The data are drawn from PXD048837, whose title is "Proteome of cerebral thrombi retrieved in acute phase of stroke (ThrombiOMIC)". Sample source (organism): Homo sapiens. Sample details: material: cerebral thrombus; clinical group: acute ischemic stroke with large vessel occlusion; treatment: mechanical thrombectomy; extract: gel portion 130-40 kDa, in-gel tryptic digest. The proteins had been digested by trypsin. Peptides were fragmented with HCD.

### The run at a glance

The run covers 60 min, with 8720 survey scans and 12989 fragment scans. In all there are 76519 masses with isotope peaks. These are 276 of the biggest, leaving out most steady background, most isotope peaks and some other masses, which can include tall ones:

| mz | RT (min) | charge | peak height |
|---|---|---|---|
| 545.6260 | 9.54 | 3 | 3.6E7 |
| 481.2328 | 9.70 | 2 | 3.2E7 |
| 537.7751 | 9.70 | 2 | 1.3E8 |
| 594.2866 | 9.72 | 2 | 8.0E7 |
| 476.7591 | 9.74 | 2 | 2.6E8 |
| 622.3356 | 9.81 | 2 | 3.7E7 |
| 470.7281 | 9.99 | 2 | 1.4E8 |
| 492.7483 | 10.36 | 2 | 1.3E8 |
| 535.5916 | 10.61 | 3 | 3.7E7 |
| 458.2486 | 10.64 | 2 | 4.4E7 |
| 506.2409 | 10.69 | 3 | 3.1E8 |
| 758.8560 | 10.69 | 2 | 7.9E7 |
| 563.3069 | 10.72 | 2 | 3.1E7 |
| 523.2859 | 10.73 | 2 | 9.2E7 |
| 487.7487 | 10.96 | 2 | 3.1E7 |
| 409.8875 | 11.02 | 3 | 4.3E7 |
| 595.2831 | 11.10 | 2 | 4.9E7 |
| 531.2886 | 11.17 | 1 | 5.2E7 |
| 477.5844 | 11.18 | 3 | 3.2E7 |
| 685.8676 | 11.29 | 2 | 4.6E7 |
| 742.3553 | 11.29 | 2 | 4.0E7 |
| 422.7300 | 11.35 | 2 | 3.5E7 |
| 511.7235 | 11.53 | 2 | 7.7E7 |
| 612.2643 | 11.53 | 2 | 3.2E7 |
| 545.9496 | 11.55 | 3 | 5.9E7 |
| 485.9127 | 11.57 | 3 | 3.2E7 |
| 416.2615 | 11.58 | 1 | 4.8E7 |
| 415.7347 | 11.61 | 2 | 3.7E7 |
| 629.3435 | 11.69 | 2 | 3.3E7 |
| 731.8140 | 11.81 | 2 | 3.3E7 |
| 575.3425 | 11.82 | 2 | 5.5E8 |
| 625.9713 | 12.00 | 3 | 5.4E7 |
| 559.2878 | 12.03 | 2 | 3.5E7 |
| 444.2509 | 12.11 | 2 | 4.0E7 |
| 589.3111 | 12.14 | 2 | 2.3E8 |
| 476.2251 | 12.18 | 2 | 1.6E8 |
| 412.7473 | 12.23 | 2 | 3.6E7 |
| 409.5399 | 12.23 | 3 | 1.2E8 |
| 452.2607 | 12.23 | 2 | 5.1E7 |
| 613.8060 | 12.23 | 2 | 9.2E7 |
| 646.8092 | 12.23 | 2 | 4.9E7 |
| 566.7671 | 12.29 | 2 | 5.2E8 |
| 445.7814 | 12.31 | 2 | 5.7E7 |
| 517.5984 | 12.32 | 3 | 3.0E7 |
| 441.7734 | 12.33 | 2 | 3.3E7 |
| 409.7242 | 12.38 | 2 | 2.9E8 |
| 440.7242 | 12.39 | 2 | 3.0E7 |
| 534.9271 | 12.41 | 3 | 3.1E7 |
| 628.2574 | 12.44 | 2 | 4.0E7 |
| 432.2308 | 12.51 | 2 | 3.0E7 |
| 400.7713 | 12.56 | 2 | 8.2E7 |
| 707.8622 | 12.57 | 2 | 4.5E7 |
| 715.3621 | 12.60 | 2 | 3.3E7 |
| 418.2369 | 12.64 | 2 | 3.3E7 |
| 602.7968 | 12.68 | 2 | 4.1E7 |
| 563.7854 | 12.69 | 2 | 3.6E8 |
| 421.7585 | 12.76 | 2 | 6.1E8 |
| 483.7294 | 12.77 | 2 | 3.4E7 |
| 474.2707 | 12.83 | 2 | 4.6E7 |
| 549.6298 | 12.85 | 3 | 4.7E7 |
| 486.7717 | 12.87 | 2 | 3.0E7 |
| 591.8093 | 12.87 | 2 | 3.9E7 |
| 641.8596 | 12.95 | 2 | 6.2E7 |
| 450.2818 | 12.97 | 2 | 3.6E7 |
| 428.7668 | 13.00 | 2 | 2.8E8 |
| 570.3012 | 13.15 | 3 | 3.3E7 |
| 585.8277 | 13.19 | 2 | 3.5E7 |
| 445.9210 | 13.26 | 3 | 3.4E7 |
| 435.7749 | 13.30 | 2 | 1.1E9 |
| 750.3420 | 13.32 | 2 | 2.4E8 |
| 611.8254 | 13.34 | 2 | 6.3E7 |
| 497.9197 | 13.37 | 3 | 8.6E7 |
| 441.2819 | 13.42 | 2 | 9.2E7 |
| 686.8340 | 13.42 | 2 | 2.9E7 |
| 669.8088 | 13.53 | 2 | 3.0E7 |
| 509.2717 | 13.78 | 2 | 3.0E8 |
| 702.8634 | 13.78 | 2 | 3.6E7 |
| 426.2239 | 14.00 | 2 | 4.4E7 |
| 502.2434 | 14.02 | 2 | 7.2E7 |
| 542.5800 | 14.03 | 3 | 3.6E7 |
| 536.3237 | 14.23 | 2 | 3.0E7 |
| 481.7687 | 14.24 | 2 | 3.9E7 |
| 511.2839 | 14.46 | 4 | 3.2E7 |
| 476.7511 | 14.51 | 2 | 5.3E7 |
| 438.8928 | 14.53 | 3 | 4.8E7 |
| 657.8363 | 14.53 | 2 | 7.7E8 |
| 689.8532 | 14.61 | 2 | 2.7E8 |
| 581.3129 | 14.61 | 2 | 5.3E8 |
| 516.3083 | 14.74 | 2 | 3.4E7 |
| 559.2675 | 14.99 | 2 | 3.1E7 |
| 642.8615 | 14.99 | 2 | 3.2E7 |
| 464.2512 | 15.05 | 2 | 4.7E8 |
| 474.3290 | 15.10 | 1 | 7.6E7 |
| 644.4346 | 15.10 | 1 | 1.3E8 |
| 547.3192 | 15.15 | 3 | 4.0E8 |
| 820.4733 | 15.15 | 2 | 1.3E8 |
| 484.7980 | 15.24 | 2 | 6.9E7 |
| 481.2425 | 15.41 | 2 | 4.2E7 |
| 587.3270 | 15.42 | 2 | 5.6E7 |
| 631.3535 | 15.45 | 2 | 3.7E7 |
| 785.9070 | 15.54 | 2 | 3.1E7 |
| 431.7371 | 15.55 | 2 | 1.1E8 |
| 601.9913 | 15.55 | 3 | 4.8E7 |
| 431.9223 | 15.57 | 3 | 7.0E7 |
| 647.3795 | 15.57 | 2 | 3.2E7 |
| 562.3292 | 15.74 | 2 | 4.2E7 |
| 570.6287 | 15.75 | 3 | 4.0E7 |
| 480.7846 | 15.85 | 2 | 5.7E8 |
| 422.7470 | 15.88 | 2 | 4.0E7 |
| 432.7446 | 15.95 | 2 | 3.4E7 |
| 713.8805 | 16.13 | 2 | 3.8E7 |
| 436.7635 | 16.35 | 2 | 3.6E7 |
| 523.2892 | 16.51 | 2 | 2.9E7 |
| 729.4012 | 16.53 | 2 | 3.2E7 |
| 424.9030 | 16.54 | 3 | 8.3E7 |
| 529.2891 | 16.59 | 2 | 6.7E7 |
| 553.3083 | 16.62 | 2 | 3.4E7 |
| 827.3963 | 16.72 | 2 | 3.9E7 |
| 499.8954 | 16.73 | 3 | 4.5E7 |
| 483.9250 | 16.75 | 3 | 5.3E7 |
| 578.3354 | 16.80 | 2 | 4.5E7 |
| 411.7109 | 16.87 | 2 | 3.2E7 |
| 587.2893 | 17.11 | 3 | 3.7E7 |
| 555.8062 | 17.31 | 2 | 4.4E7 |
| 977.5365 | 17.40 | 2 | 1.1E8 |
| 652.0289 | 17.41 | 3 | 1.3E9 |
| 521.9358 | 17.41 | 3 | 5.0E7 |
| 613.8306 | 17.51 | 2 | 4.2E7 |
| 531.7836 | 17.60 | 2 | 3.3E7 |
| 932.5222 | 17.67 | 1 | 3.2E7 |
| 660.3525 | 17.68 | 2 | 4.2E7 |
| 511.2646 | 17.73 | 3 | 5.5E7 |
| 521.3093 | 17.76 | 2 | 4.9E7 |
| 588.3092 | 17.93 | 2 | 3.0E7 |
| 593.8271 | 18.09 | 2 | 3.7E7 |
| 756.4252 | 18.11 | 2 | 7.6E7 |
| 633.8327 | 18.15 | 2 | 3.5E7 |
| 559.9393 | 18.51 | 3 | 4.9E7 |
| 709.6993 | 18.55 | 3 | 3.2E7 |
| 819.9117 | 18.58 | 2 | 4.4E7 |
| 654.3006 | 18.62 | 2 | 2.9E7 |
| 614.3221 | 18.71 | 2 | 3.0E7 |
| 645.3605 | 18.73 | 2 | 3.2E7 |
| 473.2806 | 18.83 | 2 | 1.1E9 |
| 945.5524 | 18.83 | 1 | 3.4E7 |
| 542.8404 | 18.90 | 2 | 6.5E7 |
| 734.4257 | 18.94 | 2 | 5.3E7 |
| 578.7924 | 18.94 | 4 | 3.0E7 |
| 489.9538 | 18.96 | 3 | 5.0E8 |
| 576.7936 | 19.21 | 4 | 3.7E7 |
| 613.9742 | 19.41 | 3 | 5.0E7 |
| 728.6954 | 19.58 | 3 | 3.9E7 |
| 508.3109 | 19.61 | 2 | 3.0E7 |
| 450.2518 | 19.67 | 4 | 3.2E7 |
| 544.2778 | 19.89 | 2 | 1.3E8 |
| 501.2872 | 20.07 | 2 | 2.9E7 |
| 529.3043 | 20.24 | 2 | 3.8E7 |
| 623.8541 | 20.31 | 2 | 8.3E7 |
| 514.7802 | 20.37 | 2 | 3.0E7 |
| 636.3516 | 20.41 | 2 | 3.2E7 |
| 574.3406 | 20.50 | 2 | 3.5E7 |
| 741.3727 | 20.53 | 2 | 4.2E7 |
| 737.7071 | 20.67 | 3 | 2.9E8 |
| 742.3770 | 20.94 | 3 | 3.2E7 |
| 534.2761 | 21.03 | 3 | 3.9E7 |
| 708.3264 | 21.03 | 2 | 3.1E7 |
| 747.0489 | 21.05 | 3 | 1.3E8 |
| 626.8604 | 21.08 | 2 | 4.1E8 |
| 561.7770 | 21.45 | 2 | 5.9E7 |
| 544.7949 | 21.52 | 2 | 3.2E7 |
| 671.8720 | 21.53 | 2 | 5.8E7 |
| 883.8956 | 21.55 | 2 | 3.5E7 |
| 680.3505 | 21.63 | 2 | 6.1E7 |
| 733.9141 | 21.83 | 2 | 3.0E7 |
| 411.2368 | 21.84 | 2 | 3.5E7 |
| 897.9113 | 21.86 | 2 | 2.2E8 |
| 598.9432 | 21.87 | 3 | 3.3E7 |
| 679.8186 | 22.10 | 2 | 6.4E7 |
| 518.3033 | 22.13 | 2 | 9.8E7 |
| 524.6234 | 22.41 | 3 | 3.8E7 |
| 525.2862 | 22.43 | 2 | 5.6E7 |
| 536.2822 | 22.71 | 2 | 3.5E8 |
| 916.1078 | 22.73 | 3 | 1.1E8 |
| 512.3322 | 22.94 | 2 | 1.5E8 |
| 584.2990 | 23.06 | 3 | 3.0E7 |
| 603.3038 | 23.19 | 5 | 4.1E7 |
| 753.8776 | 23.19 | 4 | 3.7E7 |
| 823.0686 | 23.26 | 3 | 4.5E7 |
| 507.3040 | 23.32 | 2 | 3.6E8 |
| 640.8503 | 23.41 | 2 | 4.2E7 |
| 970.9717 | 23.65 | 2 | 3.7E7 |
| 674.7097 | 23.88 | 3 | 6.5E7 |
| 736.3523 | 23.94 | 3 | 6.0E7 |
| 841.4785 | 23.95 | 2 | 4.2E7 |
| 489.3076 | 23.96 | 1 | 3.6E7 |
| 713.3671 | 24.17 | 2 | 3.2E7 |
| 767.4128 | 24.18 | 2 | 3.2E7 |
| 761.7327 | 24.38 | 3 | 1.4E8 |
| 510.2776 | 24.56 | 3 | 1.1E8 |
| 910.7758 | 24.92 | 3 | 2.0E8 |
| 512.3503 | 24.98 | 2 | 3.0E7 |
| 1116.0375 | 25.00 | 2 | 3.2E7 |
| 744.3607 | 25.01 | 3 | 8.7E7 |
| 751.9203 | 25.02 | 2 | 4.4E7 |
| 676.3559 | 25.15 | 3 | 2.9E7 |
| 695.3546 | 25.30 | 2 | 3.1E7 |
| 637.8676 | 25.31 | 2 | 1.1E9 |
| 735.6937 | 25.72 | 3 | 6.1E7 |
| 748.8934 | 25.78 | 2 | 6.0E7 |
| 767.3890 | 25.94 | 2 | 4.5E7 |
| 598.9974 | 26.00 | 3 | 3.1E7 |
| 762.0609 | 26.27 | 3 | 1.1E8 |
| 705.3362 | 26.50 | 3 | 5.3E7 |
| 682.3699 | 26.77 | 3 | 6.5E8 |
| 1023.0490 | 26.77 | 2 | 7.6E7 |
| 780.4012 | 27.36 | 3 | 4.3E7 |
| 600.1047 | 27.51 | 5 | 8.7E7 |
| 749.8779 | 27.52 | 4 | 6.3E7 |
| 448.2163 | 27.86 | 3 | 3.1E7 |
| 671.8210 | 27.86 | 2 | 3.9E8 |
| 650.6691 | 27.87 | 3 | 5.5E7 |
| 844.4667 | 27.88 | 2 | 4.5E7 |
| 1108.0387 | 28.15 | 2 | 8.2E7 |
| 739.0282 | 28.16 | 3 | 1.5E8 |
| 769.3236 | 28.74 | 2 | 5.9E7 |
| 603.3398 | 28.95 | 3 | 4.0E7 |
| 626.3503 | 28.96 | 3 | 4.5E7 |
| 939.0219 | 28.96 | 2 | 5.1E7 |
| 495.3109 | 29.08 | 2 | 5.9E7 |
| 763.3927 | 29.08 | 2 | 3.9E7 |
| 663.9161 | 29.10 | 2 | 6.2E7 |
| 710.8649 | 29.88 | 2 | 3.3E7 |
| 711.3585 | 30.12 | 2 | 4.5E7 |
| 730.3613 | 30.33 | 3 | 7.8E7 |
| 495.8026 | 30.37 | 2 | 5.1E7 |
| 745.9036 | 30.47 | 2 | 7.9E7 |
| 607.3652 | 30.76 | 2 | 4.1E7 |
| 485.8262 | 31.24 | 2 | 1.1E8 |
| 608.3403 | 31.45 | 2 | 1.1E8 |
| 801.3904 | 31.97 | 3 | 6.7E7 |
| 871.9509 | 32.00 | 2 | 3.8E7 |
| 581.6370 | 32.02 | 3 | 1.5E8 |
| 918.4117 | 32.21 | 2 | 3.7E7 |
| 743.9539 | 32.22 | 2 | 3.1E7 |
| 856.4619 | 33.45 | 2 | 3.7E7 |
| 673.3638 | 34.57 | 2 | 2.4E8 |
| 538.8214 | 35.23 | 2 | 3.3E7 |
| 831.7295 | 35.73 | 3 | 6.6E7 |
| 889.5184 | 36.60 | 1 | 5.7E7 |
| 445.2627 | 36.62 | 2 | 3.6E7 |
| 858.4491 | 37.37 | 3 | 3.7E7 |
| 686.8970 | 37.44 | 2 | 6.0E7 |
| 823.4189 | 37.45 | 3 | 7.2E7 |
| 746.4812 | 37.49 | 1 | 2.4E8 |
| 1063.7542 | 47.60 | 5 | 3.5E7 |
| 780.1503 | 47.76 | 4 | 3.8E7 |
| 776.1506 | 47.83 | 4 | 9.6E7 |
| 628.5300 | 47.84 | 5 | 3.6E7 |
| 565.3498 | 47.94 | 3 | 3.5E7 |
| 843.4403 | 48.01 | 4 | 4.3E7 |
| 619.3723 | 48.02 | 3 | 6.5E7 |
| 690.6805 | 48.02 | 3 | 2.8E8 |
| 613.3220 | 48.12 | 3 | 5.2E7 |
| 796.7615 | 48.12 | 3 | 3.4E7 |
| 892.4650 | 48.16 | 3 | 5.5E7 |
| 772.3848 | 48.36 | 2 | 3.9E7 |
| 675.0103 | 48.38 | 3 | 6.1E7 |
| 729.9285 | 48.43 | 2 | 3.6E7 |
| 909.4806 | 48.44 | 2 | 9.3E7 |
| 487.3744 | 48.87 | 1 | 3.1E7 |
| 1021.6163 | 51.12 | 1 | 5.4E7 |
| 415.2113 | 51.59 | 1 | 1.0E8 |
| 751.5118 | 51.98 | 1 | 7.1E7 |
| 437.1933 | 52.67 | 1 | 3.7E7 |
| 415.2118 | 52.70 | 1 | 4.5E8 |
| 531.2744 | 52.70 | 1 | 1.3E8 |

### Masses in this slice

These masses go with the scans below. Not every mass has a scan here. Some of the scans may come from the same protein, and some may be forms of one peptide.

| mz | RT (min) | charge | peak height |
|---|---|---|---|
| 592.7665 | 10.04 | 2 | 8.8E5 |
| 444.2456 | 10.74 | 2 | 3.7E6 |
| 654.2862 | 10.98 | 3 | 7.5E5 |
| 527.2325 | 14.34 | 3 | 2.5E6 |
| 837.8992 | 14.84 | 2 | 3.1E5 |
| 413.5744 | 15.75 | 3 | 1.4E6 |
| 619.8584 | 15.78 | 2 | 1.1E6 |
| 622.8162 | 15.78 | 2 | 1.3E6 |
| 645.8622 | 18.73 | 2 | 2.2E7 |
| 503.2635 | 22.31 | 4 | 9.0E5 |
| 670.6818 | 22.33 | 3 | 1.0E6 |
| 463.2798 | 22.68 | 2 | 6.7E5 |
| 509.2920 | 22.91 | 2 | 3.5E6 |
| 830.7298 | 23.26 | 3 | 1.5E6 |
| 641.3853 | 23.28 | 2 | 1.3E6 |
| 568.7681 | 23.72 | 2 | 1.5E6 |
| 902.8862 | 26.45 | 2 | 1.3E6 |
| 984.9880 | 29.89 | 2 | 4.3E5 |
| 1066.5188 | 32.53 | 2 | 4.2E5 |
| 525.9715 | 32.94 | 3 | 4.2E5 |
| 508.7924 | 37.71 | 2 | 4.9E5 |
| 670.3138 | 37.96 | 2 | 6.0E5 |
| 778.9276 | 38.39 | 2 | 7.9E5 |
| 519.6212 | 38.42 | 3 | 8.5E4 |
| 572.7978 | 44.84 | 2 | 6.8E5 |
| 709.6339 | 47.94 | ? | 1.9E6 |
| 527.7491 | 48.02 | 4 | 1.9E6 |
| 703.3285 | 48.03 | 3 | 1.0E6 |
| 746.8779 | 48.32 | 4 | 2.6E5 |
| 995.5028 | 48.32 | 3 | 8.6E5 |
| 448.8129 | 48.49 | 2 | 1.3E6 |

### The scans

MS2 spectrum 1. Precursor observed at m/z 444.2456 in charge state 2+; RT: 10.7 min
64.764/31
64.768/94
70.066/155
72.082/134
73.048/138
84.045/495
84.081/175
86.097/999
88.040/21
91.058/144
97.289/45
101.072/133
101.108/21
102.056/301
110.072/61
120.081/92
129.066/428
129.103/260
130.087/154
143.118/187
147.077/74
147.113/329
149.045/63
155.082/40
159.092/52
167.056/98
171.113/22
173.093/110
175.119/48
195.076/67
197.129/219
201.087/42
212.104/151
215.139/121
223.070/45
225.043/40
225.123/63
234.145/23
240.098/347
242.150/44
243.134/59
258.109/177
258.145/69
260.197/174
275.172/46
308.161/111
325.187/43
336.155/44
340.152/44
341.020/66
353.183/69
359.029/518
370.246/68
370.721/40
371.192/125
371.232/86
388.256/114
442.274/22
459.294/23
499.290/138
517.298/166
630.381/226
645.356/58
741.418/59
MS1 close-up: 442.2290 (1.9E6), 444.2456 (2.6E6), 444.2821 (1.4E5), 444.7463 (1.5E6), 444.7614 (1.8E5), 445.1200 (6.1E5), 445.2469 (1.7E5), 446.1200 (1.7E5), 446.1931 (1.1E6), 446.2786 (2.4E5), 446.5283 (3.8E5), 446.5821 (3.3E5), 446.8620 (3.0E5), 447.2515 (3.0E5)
Interpreted peaks:
147.113 y1
260.197 y2
388.256 y3
517.298 y4
630.381 y5
258.109 b2
371.192 b3
129.103 y1-H2O
130.087 y1-NH3
370.246 y3-H2O
371.232 y3-NH3
499.290 y4-H2O
741.418 y6-NH3
370.721 y6-H2O^2
240.098 b2-H2O
353.183 b3-H2O
102.056 a1
215.139 internal-LE-CO
225.123 internal-LE-H2O
242.150 internal-QL
243.134 internal-LE
84.045 imm E-H2O
84.081 imm K-NH3
86.097 imm L/I
101.072 imm Q
101.108 imm K
Leading candidate: EQLEQLK
Estimated probability: 80%
Other contenders: none of these (confidence 20%)

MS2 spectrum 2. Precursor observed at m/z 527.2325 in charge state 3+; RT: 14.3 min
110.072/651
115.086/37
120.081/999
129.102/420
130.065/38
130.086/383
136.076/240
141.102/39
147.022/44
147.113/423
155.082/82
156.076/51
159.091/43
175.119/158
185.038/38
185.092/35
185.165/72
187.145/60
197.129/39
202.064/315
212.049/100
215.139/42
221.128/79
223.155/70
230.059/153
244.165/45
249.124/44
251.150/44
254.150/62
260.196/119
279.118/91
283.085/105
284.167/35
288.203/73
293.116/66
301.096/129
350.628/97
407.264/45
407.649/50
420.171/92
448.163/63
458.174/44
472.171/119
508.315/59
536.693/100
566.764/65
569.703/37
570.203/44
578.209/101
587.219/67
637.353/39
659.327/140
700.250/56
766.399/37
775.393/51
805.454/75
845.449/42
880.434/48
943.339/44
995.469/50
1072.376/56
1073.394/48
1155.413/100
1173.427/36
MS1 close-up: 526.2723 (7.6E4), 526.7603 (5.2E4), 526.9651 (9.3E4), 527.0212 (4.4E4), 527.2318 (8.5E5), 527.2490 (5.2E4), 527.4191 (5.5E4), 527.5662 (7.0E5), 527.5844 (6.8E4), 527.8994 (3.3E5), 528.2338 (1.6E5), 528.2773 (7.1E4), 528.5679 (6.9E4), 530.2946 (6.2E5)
Interpreted peaks: none
Leading candidate: none found

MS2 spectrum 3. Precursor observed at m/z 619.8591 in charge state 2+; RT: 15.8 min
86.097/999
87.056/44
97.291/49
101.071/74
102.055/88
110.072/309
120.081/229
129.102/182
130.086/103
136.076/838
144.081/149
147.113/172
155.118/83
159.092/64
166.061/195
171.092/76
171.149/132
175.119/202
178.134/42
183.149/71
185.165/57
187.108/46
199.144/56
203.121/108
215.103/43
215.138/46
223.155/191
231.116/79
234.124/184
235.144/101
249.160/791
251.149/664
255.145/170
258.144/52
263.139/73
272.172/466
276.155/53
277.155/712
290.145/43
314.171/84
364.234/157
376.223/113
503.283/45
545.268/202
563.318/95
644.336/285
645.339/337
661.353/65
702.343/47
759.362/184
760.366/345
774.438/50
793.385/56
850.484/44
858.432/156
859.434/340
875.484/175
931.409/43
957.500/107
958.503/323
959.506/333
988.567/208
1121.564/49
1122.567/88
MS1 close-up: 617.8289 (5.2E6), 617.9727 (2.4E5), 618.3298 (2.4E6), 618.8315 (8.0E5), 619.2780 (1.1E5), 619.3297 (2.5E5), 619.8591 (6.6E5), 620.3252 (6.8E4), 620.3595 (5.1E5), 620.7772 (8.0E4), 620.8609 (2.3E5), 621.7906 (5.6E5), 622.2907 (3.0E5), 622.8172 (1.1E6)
Interpreted peaks:
147.113 y1
276.155 y2
503.283 y4
661.353 y6
774.438 y7
875.484 y8
988.567 y9
563.318 y10^2
251.149 b2
364.234 b3
850.484 b8
129.102 y1-H2O
130.086 y1-NH3
258.144 y2-H2O
223.155 a2
86.097 imm L/I
87.056 imm N
102.055 imm E
110.072 imm H
Leading candidate: LHLTLSANLEK
Estimated probability: 99%

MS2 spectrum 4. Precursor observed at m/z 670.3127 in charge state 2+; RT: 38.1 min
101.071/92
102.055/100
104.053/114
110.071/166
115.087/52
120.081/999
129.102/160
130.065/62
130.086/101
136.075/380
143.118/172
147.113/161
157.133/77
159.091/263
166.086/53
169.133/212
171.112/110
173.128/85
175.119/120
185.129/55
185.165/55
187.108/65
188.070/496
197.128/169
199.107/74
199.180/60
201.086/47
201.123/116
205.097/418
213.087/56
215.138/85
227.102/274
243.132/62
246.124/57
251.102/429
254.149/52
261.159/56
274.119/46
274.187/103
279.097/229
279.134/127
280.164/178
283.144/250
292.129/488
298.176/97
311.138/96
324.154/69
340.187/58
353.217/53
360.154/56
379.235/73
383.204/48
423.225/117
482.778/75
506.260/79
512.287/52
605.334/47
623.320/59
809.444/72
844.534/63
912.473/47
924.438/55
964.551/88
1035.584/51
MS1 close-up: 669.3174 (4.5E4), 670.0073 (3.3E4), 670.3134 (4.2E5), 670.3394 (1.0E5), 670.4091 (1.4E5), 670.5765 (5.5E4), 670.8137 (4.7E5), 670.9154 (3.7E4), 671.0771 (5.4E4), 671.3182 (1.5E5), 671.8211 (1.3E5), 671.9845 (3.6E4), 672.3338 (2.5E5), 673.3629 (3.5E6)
Interpreted peaks: none
Leading candidate: none found

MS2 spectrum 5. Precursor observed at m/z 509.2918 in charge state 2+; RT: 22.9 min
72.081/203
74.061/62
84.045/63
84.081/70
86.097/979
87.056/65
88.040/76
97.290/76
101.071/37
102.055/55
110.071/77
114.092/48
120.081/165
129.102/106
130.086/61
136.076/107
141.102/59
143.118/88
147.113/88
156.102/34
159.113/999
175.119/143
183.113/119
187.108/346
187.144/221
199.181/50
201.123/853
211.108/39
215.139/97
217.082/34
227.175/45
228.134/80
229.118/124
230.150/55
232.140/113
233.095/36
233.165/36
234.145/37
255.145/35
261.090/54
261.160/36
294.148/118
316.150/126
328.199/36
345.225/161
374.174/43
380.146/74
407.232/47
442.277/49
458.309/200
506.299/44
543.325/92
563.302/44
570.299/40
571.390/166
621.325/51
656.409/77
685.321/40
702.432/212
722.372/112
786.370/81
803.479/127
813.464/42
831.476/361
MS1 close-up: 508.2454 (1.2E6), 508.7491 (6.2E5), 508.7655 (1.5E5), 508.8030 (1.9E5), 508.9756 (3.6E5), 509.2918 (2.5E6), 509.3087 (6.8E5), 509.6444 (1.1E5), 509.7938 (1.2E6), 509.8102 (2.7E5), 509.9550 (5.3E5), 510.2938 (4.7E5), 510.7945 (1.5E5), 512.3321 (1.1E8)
Interpreted peaks:
175.119 y1
232.140 y2
345.225 y3
458.309 y4
571.390 y5
702.432 y6
831.476 y7
187.108 b2
316.150 b3
328.199 y3-NH3
813.464 y7-H2O
407.232 y7-H2O^2
159.113 a2
199.181 internal-LI-CO
201.123 internal-VE-CO
211.108 internal-VE-H2O
227.175 internal-LI
229.118 internal-VE
233.095 internal-EM-CO
261.090 internal-EM
374.174 internal-EML
72.081 imm V
84.045 imm E-H2O
86.097 imm L/I
102.055 imm E
Leading candidate: SVEMLILGR
Estimated probability: 99%

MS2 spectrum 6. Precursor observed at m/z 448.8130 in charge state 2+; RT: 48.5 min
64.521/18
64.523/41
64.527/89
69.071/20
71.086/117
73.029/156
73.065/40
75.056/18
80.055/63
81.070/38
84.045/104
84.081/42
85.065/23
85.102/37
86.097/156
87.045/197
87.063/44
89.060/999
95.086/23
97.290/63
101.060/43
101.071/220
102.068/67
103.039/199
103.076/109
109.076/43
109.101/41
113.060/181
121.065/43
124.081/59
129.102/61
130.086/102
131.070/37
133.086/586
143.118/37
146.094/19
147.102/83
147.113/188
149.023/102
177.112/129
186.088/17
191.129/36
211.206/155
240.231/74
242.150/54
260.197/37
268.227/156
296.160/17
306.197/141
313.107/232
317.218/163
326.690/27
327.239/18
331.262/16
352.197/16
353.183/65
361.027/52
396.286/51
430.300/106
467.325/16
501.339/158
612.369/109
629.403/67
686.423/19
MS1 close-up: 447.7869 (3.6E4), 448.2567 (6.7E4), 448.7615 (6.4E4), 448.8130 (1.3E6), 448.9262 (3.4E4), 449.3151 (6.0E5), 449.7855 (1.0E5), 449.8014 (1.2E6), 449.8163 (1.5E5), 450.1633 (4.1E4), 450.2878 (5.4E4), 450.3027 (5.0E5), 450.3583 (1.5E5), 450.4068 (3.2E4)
Interpreted peaks:
147.113 y1
260.197 y2
317.218 y3
430.300 y4
501.339 y5
629.403 y6
268.227 b1
396.286 b2
467.325 b3
129.102 y1-H2O
130.086 y1-NH3
612.369 y6-NH3
240.231 a1
242.150 internal-ALG
84.045 imm Q-NH3
84.081 imm K-NH3
86.097 imm L/I
101.071 imm Q
Leading candidate: [Myristoyl]-GQALGIK
Estimated probability: 90%

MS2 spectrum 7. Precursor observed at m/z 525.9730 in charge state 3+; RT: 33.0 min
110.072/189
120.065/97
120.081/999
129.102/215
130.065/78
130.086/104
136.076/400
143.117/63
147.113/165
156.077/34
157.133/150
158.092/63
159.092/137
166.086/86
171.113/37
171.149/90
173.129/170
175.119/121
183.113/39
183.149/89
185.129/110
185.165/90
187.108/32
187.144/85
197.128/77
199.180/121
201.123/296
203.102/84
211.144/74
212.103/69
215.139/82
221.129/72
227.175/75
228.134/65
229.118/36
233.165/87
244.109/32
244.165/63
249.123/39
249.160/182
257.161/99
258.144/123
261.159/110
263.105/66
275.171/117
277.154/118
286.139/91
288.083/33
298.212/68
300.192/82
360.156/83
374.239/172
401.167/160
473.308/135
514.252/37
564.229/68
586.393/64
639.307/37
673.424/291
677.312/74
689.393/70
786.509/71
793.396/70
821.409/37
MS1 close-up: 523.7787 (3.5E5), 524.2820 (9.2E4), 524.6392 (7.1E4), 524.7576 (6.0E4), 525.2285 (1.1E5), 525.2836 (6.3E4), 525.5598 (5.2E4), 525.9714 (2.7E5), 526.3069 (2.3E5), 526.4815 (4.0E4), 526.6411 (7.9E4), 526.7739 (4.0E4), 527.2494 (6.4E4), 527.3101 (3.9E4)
Interpreted peaks:
147.113 y1
275.171 y2
374.239 y3
473.308 y4
586.393 y5
673.424 y6
786.509 y7
277.154 b2
677.312 b6
129.102 y1-H2O
130.086 y1-NH3
257.161 y2-H2O
258.144 y2-NH3
249.160 a2
286.139 internal-DGL
288.083 internal-DDG
300.192 internal-SLV
401.167 internal-IDDG
136.076 imm Y
Leading candidate: IYIDDGLISLVVQK
Estimated probability: 99%

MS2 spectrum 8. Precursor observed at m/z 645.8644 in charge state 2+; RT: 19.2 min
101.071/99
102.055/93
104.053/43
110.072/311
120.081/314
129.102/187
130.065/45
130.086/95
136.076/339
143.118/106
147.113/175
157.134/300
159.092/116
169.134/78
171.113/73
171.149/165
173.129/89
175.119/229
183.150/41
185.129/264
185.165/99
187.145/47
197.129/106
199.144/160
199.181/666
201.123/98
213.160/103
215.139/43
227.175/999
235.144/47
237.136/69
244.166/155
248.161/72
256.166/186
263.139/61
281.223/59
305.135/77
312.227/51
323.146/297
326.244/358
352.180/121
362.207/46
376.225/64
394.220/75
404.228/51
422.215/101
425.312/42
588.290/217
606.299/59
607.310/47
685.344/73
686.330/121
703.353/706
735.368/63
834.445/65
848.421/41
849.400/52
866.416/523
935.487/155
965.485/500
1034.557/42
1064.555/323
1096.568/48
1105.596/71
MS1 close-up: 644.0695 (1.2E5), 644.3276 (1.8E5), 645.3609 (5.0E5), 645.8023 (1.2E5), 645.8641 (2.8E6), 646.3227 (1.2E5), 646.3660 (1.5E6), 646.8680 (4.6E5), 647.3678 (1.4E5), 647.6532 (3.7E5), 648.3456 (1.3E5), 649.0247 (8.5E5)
Interpreted peaks: none
Leading candidate: unassigned
Several fragments fit a peptide of similar m/z: AIAVTVQEMVTK/2 at m/z 645.36, with y1 147.113, b2 185.129, y2 248.161, b3 256.166, y5 607.310, y6 735.368, y8 935.487, y9 1034.557, y10 1105.596

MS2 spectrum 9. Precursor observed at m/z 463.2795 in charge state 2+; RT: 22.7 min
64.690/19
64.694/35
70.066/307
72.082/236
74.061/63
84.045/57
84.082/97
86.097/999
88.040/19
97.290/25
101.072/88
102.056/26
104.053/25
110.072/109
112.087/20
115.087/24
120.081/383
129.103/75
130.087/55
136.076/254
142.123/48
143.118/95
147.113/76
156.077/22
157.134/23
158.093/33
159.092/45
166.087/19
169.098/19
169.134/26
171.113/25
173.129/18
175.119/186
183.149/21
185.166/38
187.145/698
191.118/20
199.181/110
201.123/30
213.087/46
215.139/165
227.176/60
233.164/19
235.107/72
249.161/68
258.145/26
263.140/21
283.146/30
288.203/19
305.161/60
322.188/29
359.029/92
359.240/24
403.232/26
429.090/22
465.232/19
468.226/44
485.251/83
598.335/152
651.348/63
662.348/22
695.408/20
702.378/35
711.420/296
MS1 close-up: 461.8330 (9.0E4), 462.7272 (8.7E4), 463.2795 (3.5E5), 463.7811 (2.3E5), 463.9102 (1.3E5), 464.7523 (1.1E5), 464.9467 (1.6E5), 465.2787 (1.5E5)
Interpreted peaks:
175.119 y1
322.188 y2
485.251 y3
598.335 y4
711.420 y5
215.139 b2
158.093 y1-NH3
305.161 y2-NH3
468.226 y3-NH3
74.061 a1
187.145 a2
199.181 internal-II-CO
227.176 internal-II
86.097 imm L/I
112.087 imm R-NH3
120.081 imm F
136.076 imm Y
Leading candidate: TIILYFR
Estimated probability: 98%

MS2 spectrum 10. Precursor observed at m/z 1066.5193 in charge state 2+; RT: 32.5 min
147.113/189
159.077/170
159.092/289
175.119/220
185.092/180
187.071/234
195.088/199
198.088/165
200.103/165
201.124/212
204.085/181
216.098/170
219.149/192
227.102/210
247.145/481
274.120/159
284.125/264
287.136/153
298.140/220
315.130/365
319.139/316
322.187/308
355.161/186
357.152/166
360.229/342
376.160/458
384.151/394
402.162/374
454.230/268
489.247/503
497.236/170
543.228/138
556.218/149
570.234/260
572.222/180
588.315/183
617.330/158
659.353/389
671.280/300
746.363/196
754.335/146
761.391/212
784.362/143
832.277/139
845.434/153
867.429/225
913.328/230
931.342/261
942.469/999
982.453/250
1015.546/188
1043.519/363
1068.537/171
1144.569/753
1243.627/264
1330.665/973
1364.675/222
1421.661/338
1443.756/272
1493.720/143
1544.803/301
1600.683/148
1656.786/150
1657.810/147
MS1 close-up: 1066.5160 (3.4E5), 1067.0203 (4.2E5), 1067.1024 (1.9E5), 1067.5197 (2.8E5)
Interpreted peaks:
319.139 y2
376.160 y3
489.247 y4
588.315 y5
659.353 y6
942.469 y9
1043.519 y10
1144.569 y11
1243.627 y12
1330.665 y13
1443.756 y14
1544.803 y15
187.071 b2
315.130 b3
402.162 b4
384.151 b4-H2O
570.234 b5-H2O
671.280 b6-H2O
784.362 b7-H2O
159.077 a2
287.136 a3
195.088 internal-GH
198.088 internal-QS-H2O
200.103 internal-AQ
201.124 internal-IS
216.098 internal-QS
274.120 internal-SW
284.125 internal-PAD
355.161 internal-PADA
454.230 internal-PADAV
159.092 imm W
Leading candidate: DAQSWTISVTTPADAVIGHY
Estimated probability: 99%

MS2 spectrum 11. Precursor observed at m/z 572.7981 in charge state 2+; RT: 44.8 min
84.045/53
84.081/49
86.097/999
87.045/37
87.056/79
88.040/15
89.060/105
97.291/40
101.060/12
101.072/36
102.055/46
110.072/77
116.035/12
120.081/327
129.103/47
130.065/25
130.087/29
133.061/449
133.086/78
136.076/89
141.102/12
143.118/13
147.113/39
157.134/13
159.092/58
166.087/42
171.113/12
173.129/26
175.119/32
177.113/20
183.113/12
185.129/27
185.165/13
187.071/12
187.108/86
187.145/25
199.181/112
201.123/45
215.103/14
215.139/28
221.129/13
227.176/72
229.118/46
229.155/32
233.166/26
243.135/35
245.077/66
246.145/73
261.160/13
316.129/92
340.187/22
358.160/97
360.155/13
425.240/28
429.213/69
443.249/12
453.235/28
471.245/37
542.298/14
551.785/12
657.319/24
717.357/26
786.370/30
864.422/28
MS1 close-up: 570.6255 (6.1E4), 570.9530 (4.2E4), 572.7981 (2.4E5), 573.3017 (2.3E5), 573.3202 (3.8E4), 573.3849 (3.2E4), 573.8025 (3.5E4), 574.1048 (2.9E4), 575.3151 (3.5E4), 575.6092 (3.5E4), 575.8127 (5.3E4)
Interpreted peaks:
133.061 y1
246.145 y2
245.077 b2
358.160 b3
471.245 b4
657.319 b5
786.370 b6
116.035 y1-NH3
229.118 y2-NH3
453.235 b4-H2O
102.055 a1
443.249 a4
199.181 internal-LI-CO
215.139 internal-EL-CO
227.176 internal-LI
243.135 internal-EL
316.129 internal-WE
429.213 internal-IWE
542.298 internal-LIWE
84.045 imm E-H2O
86.097 imm L/I
87.056 imm N
88.040 imm D
159.092 imm W
Leading candidate: EDLIWELLN
Estimated probability: 99%

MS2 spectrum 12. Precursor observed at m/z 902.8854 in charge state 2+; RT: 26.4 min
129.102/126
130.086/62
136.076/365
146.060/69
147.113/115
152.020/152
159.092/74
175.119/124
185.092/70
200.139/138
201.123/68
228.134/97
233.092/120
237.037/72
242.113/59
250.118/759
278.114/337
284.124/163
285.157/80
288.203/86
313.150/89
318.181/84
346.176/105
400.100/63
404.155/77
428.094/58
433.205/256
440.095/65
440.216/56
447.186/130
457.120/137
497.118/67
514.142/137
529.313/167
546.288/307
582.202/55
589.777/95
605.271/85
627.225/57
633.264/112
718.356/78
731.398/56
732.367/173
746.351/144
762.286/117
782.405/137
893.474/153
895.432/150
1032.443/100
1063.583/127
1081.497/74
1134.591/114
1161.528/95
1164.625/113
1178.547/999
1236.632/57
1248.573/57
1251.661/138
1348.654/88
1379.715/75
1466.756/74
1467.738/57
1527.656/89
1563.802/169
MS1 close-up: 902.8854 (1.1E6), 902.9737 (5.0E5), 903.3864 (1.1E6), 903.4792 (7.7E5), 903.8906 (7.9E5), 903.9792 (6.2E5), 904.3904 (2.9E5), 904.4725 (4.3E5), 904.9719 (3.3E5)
Interpreted peaks: none
Leading candidate: unidentified

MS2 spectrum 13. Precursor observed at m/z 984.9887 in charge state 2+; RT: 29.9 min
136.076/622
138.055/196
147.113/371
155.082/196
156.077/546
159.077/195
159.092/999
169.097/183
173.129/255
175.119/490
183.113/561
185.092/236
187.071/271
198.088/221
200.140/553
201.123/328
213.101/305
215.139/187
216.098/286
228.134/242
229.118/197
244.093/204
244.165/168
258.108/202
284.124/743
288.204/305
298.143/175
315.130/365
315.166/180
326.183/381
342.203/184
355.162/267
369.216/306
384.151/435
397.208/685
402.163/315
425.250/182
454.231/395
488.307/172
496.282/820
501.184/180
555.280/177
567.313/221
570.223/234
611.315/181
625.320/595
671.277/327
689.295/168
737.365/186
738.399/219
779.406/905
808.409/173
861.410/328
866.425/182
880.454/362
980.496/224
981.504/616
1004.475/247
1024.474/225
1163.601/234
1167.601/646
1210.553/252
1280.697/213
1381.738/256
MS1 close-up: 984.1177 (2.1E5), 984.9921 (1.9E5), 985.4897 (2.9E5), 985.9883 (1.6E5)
Compared with scan 10, this peptide measures about 163.06 Da lighter. Recurring here: scan 10's b2, b3 and b4. Shifted by that mass: scan 10's y2 to 156.077 (y1 here), y3 to 213.101 (y2 here), y4 to 326.183 (y3 here), y5 to 425.250 (y4 here), y9 to 779.406 (y8 here).
Interpreted peaks:
156.077 y1
213.101 y2
326.183 y3
425.250 y4
611.315 y6
779.406 y8
880.454 y9
981.504 y10
1167.601 y12
1280.697 y13
1381.738 y14
187.071 b2
315.130 b3
402.163 b4
689.295 b6
384.151 b4-H2O
671.277 b6-H2O
159.077 a2
169.097 internal-PA
173.129 internal-IS-CO
183.113 internal-IS-H2O
198.088 internal-QS-H2O
201.123 internal-IS
215.139 internal-TI
216.098 internal-QS
258.108 internal-ADA
284.124 internal-PAD
355.162 internal-PADA
454.231 internal-PADAV
567.313 internal-PADAVI
159.092 imm W
Leading candidate: DAQSWTISVTTPADAVIGH
Estimated probability: 99%

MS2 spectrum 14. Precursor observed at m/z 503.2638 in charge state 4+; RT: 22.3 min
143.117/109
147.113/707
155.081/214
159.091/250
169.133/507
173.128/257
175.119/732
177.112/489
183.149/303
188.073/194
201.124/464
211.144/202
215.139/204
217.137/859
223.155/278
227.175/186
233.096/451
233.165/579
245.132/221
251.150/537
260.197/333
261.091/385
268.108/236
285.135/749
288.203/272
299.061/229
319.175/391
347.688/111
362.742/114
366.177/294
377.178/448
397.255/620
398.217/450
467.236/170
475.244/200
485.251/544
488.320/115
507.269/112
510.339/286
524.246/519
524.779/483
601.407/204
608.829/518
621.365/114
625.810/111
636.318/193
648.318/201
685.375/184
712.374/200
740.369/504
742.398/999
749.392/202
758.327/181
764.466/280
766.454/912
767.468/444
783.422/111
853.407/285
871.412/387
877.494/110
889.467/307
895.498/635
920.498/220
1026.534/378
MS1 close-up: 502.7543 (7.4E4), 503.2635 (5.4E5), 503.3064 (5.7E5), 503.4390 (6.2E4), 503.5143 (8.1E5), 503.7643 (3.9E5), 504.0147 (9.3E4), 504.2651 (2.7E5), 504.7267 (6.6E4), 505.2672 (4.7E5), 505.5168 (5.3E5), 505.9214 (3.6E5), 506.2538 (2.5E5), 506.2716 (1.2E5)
Interpreted peaks:
147.113 y1
260.197 y2
397.255 y3
510.339 y4
766.454 y7
895.498 y8
1026.534 y9
285.135 b2
398.217 b3
485.251 b4
740.369 b7
871.412 b8
621.365 y5-NH3
877.494 y8-H2O
467.236 b4-H2O
853.407 b8-H2O
712.374 a7
Leading candidate: FHISPTGMIMEGAQLHIK
Estimated probability: 99%
Probably co-isolated: IFGPIWNR/2 at m/z 501.78, with y1 175.119, y3 475.244, y5 685.375, y6 742.398, y7 889.467

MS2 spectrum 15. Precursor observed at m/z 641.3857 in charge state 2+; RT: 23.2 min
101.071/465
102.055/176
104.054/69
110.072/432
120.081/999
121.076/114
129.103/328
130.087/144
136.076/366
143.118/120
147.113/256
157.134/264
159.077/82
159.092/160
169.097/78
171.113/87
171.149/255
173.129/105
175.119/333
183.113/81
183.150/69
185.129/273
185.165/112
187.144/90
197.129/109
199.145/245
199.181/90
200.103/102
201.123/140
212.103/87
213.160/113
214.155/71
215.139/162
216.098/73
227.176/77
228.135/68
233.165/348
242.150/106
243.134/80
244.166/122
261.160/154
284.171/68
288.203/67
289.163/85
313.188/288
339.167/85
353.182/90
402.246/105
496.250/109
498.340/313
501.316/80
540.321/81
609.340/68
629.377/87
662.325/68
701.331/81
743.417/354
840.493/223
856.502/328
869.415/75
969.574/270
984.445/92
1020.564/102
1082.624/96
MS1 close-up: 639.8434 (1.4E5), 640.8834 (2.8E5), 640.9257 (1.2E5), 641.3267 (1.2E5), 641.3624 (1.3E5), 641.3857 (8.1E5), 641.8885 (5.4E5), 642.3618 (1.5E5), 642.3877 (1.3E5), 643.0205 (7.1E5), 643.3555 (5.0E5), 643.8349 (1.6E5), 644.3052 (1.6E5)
Interpreted peaks:
175.119 y1
289.163 y2
402.246 y3
501.316 y4
629.377 y5
743.417 y6
856.502 y7
185.129 b2
313.188 b3
157.134 a2
101.071 imm Q
Leading candidate: LAQLLNQVLNR
Estimated probability: 99%
Probably co-isolated: LALDMEISAYR/2 at m/z 641.33, with y4 496.250, y5 609.340, y7 869.415, y8 984.445

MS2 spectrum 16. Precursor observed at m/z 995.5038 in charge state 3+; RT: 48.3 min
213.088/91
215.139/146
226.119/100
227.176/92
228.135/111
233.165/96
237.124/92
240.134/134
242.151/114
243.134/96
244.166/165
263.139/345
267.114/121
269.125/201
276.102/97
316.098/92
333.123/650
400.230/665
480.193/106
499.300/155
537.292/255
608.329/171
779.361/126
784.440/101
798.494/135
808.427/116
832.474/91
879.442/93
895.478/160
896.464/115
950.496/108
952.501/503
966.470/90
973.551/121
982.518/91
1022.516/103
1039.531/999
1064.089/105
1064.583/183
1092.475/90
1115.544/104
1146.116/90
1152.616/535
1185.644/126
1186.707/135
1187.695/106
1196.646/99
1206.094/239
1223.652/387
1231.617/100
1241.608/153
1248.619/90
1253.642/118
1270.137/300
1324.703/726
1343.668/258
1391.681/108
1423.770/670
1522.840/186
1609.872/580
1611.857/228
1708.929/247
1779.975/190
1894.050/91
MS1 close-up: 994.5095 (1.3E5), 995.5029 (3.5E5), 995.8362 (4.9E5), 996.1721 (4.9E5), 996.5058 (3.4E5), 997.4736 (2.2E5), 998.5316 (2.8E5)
Interpreted peaks:
400.230 y3
537.292 y4
608.329 y5
895.478 y8
952.501 y9
1039.531 y10
1152.616 y11
1223.652 y12
1324.703 y13
1423.770 y14
1522.840 y15
1609.872 y16
1708.929 y17
1779.975 y18
1064.089 y21^2
333.123 b3
480.193 b4
973.551 y20-H2O^2
269.125 b3-CH4SO
316.098 b3-NH3
226.119 internal-PQ
1064.583 y21^2 iso1
Leading candidate: NAM[Oxidation]FNTYYALAVSVVTAISGSSLAHPQR
Estimated probability: 99%

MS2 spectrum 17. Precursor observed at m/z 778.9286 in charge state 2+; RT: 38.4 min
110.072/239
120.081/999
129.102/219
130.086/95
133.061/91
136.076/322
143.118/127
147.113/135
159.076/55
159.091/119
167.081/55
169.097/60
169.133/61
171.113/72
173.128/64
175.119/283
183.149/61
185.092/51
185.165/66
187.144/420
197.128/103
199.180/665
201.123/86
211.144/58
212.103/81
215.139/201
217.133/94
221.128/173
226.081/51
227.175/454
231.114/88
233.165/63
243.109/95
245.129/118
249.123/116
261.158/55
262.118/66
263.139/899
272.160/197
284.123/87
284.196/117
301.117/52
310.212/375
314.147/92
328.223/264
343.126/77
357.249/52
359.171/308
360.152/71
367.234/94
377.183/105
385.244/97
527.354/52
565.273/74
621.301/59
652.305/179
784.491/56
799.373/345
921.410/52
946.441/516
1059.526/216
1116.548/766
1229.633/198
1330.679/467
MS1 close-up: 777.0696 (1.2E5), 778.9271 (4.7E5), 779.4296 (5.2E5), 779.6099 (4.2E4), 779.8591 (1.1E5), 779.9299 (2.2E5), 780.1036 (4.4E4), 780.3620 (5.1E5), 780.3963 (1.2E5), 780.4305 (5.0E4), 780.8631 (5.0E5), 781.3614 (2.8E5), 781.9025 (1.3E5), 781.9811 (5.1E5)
Interpreted peaks:
175.119 y1
565.273 y4
652.305 y5
799.373 y6
946.441 y7
1059.526 y8
1116.548 y9
1229.633 y10
1330.679 y11
227.175 b2
328.223 b3
310.212 b3-H2O
199.180 a2
143.118 internal-IG-CO
171.113 internal-IG
187.144 internal-IT-CO
197.128 internal-IT-H2O
215.139 internal-IT
233.165 internal-LF-CO
261.158 internal-LF
262.118 internal-NF
272.160 internal-TIG
284.196 internal-IGL
385.244 internal-ITIG
120.081 imm F
Leading candidate: IITIGLFFSNFER
Estimated probability: 99%

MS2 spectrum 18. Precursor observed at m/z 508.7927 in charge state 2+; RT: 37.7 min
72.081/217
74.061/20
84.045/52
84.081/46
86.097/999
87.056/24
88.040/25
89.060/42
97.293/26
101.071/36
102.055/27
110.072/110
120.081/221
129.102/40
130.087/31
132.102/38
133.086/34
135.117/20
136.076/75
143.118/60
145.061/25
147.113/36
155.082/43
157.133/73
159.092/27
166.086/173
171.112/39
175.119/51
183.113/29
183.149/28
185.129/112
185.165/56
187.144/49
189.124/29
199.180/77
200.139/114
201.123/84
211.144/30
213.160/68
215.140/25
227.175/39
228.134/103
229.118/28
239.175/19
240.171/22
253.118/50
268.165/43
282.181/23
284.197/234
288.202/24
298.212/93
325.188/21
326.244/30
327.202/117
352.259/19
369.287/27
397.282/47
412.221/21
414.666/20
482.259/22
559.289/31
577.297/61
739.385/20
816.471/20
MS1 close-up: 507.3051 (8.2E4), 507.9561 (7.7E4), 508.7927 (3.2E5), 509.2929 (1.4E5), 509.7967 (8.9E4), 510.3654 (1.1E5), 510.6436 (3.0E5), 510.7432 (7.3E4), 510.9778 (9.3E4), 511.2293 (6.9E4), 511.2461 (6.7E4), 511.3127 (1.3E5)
Interpreted peaks:
166.086 y1
253.118 y2
577.297 y6
228.134 b2
327.202 b3
559.289 y6-H2O
87.056 a1
200.139 a2
143.118 internal-GI-CO
145.061 internal-GS
155.082 internal-PG
171.112 internal-GI
183.149 internal-LP-CO
185.165 internal-LV-CO
211.144 internal-LP
213.160 internal-LV
268.165 internal-LPG
325.188 internal-PGIG
326.244 internal-LVL
412.221 internal-PGIGS
72.081 imm V
86.097 imm L/I
120.081 imm F
Leading candidate: NLVLPGIGSF
Estimated probability: 98%

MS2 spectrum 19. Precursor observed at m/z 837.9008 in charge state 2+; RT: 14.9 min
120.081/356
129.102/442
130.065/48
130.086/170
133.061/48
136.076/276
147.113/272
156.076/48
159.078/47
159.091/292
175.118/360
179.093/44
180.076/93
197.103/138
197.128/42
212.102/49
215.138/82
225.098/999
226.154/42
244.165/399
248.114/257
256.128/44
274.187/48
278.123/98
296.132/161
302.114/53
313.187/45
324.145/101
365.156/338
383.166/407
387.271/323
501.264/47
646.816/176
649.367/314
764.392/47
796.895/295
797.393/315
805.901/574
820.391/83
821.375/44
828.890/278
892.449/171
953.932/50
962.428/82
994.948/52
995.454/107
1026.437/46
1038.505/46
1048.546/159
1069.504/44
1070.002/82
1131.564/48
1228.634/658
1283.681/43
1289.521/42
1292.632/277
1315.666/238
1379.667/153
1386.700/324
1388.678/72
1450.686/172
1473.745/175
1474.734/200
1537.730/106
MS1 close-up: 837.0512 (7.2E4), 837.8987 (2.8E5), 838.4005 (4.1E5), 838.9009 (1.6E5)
Interpreted peaks:
175.118 y1
274.187 y2
387.271 y3
649.367 y5
764.392 y6
892.449 y7
1048.546 y9
1292.632 y11
646.816 y11^2
1379.667 y12
1450.686 y13
1537.730 y14
225.098 b2
296.132 b3
383.166 b4
1026.437 b10
1228.634 y11-CH4SO
1315.666 y12-CH4SO
1386.700 y13-CH4SO
278.123 b3-H2O
365.156 b4-H2O
962.428 b10-CH4SO
197.103 a2
805.901 p-CH4SO^2
828.890 p-H2O^2
159.078 internal-SA
256.128 internal-ASP
302.114 internal-PM[Oxidation]G
120.081 imm F
Leading candidate: HSASPM[Oxidation]GVQDFDIVR
Estimated probability: 99%

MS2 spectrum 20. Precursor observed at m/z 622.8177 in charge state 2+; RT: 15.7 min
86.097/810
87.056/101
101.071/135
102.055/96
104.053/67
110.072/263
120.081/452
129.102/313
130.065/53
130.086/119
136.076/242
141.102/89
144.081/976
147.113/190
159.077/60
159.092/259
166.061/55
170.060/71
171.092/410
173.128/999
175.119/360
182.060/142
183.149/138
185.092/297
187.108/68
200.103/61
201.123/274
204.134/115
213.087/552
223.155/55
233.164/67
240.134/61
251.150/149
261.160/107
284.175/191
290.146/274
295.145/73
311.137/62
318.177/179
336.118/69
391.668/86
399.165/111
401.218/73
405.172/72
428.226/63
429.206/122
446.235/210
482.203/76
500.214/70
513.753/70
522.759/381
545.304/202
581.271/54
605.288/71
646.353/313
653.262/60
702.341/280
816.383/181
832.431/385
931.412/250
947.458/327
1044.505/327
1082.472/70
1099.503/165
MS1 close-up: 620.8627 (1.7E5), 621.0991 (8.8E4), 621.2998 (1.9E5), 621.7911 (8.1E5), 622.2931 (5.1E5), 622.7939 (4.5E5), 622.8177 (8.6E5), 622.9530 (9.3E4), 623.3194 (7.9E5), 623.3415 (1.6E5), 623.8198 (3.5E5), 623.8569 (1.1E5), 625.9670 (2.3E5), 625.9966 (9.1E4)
Interpreted peaks:
147.113 y1
204.134 y2
318.177 y3
446.235 y4
545.304 y5
646.353 y6
832.431 y7
947.458 y8
1044.505 y9
522.759 y9^2
201.123 b2
129.102 y1-H2O
130.086 y1-NH3
187.108 y2-NH3
428.226 y4-H2O
429.206 y4-NH3
513.753 y9-H2O^2
581.271 b5-H2O
173.128 a2
185.092 internal-PD-CO
213.087 internal-PD
399.165 internal-PDW
500.214 internal-PDWT
86.097 imm L/I
87.056 imm N
101.071 imm Q
159.092 imm W
Leading candidate: SLPDWTVQNGK
Estimated probability: 99%

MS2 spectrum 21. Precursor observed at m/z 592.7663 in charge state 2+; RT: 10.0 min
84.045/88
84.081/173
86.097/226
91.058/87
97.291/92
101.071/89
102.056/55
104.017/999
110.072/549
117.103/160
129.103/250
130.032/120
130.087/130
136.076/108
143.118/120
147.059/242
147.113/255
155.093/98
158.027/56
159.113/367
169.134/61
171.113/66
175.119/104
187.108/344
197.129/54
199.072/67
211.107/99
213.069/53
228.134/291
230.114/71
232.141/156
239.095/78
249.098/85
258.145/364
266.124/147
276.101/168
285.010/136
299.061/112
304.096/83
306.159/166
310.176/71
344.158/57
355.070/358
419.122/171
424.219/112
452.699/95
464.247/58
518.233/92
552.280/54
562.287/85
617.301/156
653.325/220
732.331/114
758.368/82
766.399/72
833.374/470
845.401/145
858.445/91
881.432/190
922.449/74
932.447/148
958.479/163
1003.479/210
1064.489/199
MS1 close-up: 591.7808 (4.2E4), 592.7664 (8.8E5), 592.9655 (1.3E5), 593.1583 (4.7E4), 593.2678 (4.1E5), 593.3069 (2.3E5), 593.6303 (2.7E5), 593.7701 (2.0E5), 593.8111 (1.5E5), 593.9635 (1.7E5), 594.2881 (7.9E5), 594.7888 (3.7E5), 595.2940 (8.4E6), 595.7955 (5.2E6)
Interpreted peaks:
147.113 y1
310.176 y2
424.219 y3
552.280 y4
653.325 y5
881.432 y7
304.096 b2
419.122 b3
129.103 y1-H2O
130.087 y1-NH3
147.059 a1
276.101 a2
344.158 internal-TQN
84.045 imm E-H2O
84.081 imm K-NH3
86.097 imm L/I
101.071 imm Q
102.056 imm E
136.076 imm Y
Leading candidate: C[Propionamide]EDITQNYK
Estimated probability: 99%

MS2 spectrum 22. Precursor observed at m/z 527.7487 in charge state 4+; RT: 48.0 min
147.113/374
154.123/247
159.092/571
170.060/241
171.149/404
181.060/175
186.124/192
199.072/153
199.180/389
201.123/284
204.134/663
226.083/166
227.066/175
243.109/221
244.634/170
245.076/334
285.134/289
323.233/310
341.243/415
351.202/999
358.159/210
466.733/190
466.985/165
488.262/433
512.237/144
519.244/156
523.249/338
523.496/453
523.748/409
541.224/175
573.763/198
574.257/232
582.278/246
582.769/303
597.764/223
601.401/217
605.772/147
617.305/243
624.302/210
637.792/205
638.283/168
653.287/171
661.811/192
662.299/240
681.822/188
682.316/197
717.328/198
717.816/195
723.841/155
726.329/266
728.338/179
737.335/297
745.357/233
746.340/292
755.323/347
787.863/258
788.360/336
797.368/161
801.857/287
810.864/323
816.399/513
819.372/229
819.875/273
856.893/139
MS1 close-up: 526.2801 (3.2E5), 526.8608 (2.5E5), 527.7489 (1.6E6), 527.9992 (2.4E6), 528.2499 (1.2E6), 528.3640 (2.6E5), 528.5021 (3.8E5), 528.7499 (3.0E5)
Interpreted peaks:
147.113 y1
204.134 y2
351.202 y3
488.262 y4
244.634 y4^2
617.305 y5
745.357 y6
816.399 y7
726.329 y12^2
819.372 y13^2
466.733 y15^4
245.076 b2
358.159 b3
186.124 y2-H2O
728.338 y6-NH3
717.328 y12-H2O^2
717.816 y12-NH3^2
810.864 y13-NH3^2
227.066 b2-H2O
523.249 p-H2O^4
523.496 p-NH3^4
243.109 internal-NQ
285.134 internal-HF
159.092 imm W
466.985 y15^4 iso1
523.748 p-NH3^4 iso1
819.875 y13^2 iso1
Leading candidate: EDLIWELLNQAQEHFGK with a calcium ion in place of two protons (+37.947 Da) (unlocalised)
Estimated probability: 90%

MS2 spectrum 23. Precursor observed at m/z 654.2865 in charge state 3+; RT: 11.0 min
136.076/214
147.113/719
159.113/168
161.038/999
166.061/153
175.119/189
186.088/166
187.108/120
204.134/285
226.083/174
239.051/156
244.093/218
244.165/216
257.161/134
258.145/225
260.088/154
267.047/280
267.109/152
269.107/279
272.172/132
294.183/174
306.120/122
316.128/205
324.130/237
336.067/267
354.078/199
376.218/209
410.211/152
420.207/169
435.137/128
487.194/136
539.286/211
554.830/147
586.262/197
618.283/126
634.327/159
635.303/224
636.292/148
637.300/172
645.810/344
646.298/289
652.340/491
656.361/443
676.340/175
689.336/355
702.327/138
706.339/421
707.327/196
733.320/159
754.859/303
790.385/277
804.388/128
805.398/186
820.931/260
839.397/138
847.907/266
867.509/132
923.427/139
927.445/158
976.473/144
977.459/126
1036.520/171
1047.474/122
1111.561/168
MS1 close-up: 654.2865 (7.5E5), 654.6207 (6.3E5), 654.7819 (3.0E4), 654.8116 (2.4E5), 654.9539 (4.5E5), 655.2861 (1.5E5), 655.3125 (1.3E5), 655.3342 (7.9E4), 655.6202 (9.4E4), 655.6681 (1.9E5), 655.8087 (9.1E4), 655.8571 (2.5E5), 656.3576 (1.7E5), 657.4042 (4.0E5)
Interpreted peaks:
147.113 y1
204.134 y2
420.207 y4
636.292 y6
187.108 y2-NH3
618.283 y6-H2O
136.076 imm Y
Leading candidate: GVC[Propionamide]EETSGAYEKTDTDGK
Estimated probability: 55%
Other contenders: none of these (confidence 45%)

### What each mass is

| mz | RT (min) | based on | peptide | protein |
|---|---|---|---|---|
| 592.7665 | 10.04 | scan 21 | C[Propionamide]EDITQNYK | EPB42 |
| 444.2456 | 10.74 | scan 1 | EQLEQLK (uncertain) | - |
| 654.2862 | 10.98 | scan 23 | GVC[Propionamide]EETSGAYEKTDTDGK (uncertain) | AMBP, if the peptide is right |
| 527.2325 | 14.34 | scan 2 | no label | - |
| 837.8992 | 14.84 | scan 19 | HSASPM[Oxidation]GVQDFDIVR | TBXAS1 |
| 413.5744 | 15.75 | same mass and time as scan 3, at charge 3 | LHLTLSANLEK | EPB42 |
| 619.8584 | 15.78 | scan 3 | LHLTLSANLEK | EPB42 |
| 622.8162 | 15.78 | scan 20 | SLPDWTVQNGK | PECAM1 |
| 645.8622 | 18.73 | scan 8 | no label | - |
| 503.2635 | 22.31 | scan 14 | FHISPTGMIMEGAQLHIK | PECAM1 |
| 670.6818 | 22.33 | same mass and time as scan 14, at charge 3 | FHISPTGMIMEGAQLHIK | PECAM1 |
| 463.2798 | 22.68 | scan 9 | TIILYFR | EPB42 |
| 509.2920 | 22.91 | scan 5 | SVEMLILGR | SLC2A3 (or a close relative) |
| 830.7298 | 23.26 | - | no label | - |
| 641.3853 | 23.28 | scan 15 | LAQLLNQVLNR | RNF123 |
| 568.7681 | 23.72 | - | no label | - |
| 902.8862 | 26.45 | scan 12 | no label | - |
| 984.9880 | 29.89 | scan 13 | DAQSWTISVTTPADAVIGH | EPB42 |
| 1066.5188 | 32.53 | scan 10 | DAQSWTISVTTPADAVIGHY | EPB42 |
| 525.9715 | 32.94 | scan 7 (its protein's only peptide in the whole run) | IYIDDGLISLVVQK | PKLR (rests on one peptide) |
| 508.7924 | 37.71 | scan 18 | NLVLPGIGSF | NAE1 |
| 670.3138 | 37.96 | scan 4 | no label | - |
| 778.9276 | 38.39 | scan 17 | IITIGLFFSNFER | EPB42 |
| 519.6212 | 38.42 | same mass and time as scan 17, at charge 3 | IITIGLFFSNFER | EPB42 |
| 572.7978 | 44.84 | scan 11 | EDLIWELLN | TF |
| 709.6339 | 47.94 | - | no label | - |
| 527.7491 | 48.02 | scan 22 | EDLIWELLNQAQEHFGK and a calcium ion in place of two protons (+37.947 Da), position not fixed by the fragments | TF |
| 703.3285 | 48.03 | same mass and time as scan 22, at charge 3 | EDLIWELLNQAQEHFGK with a calcium ion in place of two protons (+37.947 Da) (unlocalised) | TF |
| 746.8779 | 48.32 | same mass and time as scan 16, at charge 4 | NAM[Oxidation]FNTYYALAVSVVTAISGSSLAHPQR | RHCE |
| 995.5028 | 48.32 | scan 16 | NAM[Oxidation]FNTYYALAVSVVTAISGSSLAHPQR | RHCE |
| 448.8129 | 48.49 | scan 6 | [Myristoyl]-GQALGIK | EPB42 |

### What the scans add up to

- Scans 3, 6, 9, 10, 13, 17 and 21: 7 peptides of Protein 4.2 (EPB42, P16452). These scans cover residues 2-8, 40-46, 98-117, 428-436 and 531-554 of its 691 residues.
- Scans 11 and 22: 2 peptides of Serotransferrin (TF, P02787). These scans cover residues 279-295 of its 698 residues.
- Scans 14 and 20: 2 peptides of Platelet endothelial cell adhesion molecule (PECAM1, P16284). These scans cover residues 41-51 and 238-255 of its 738 residues.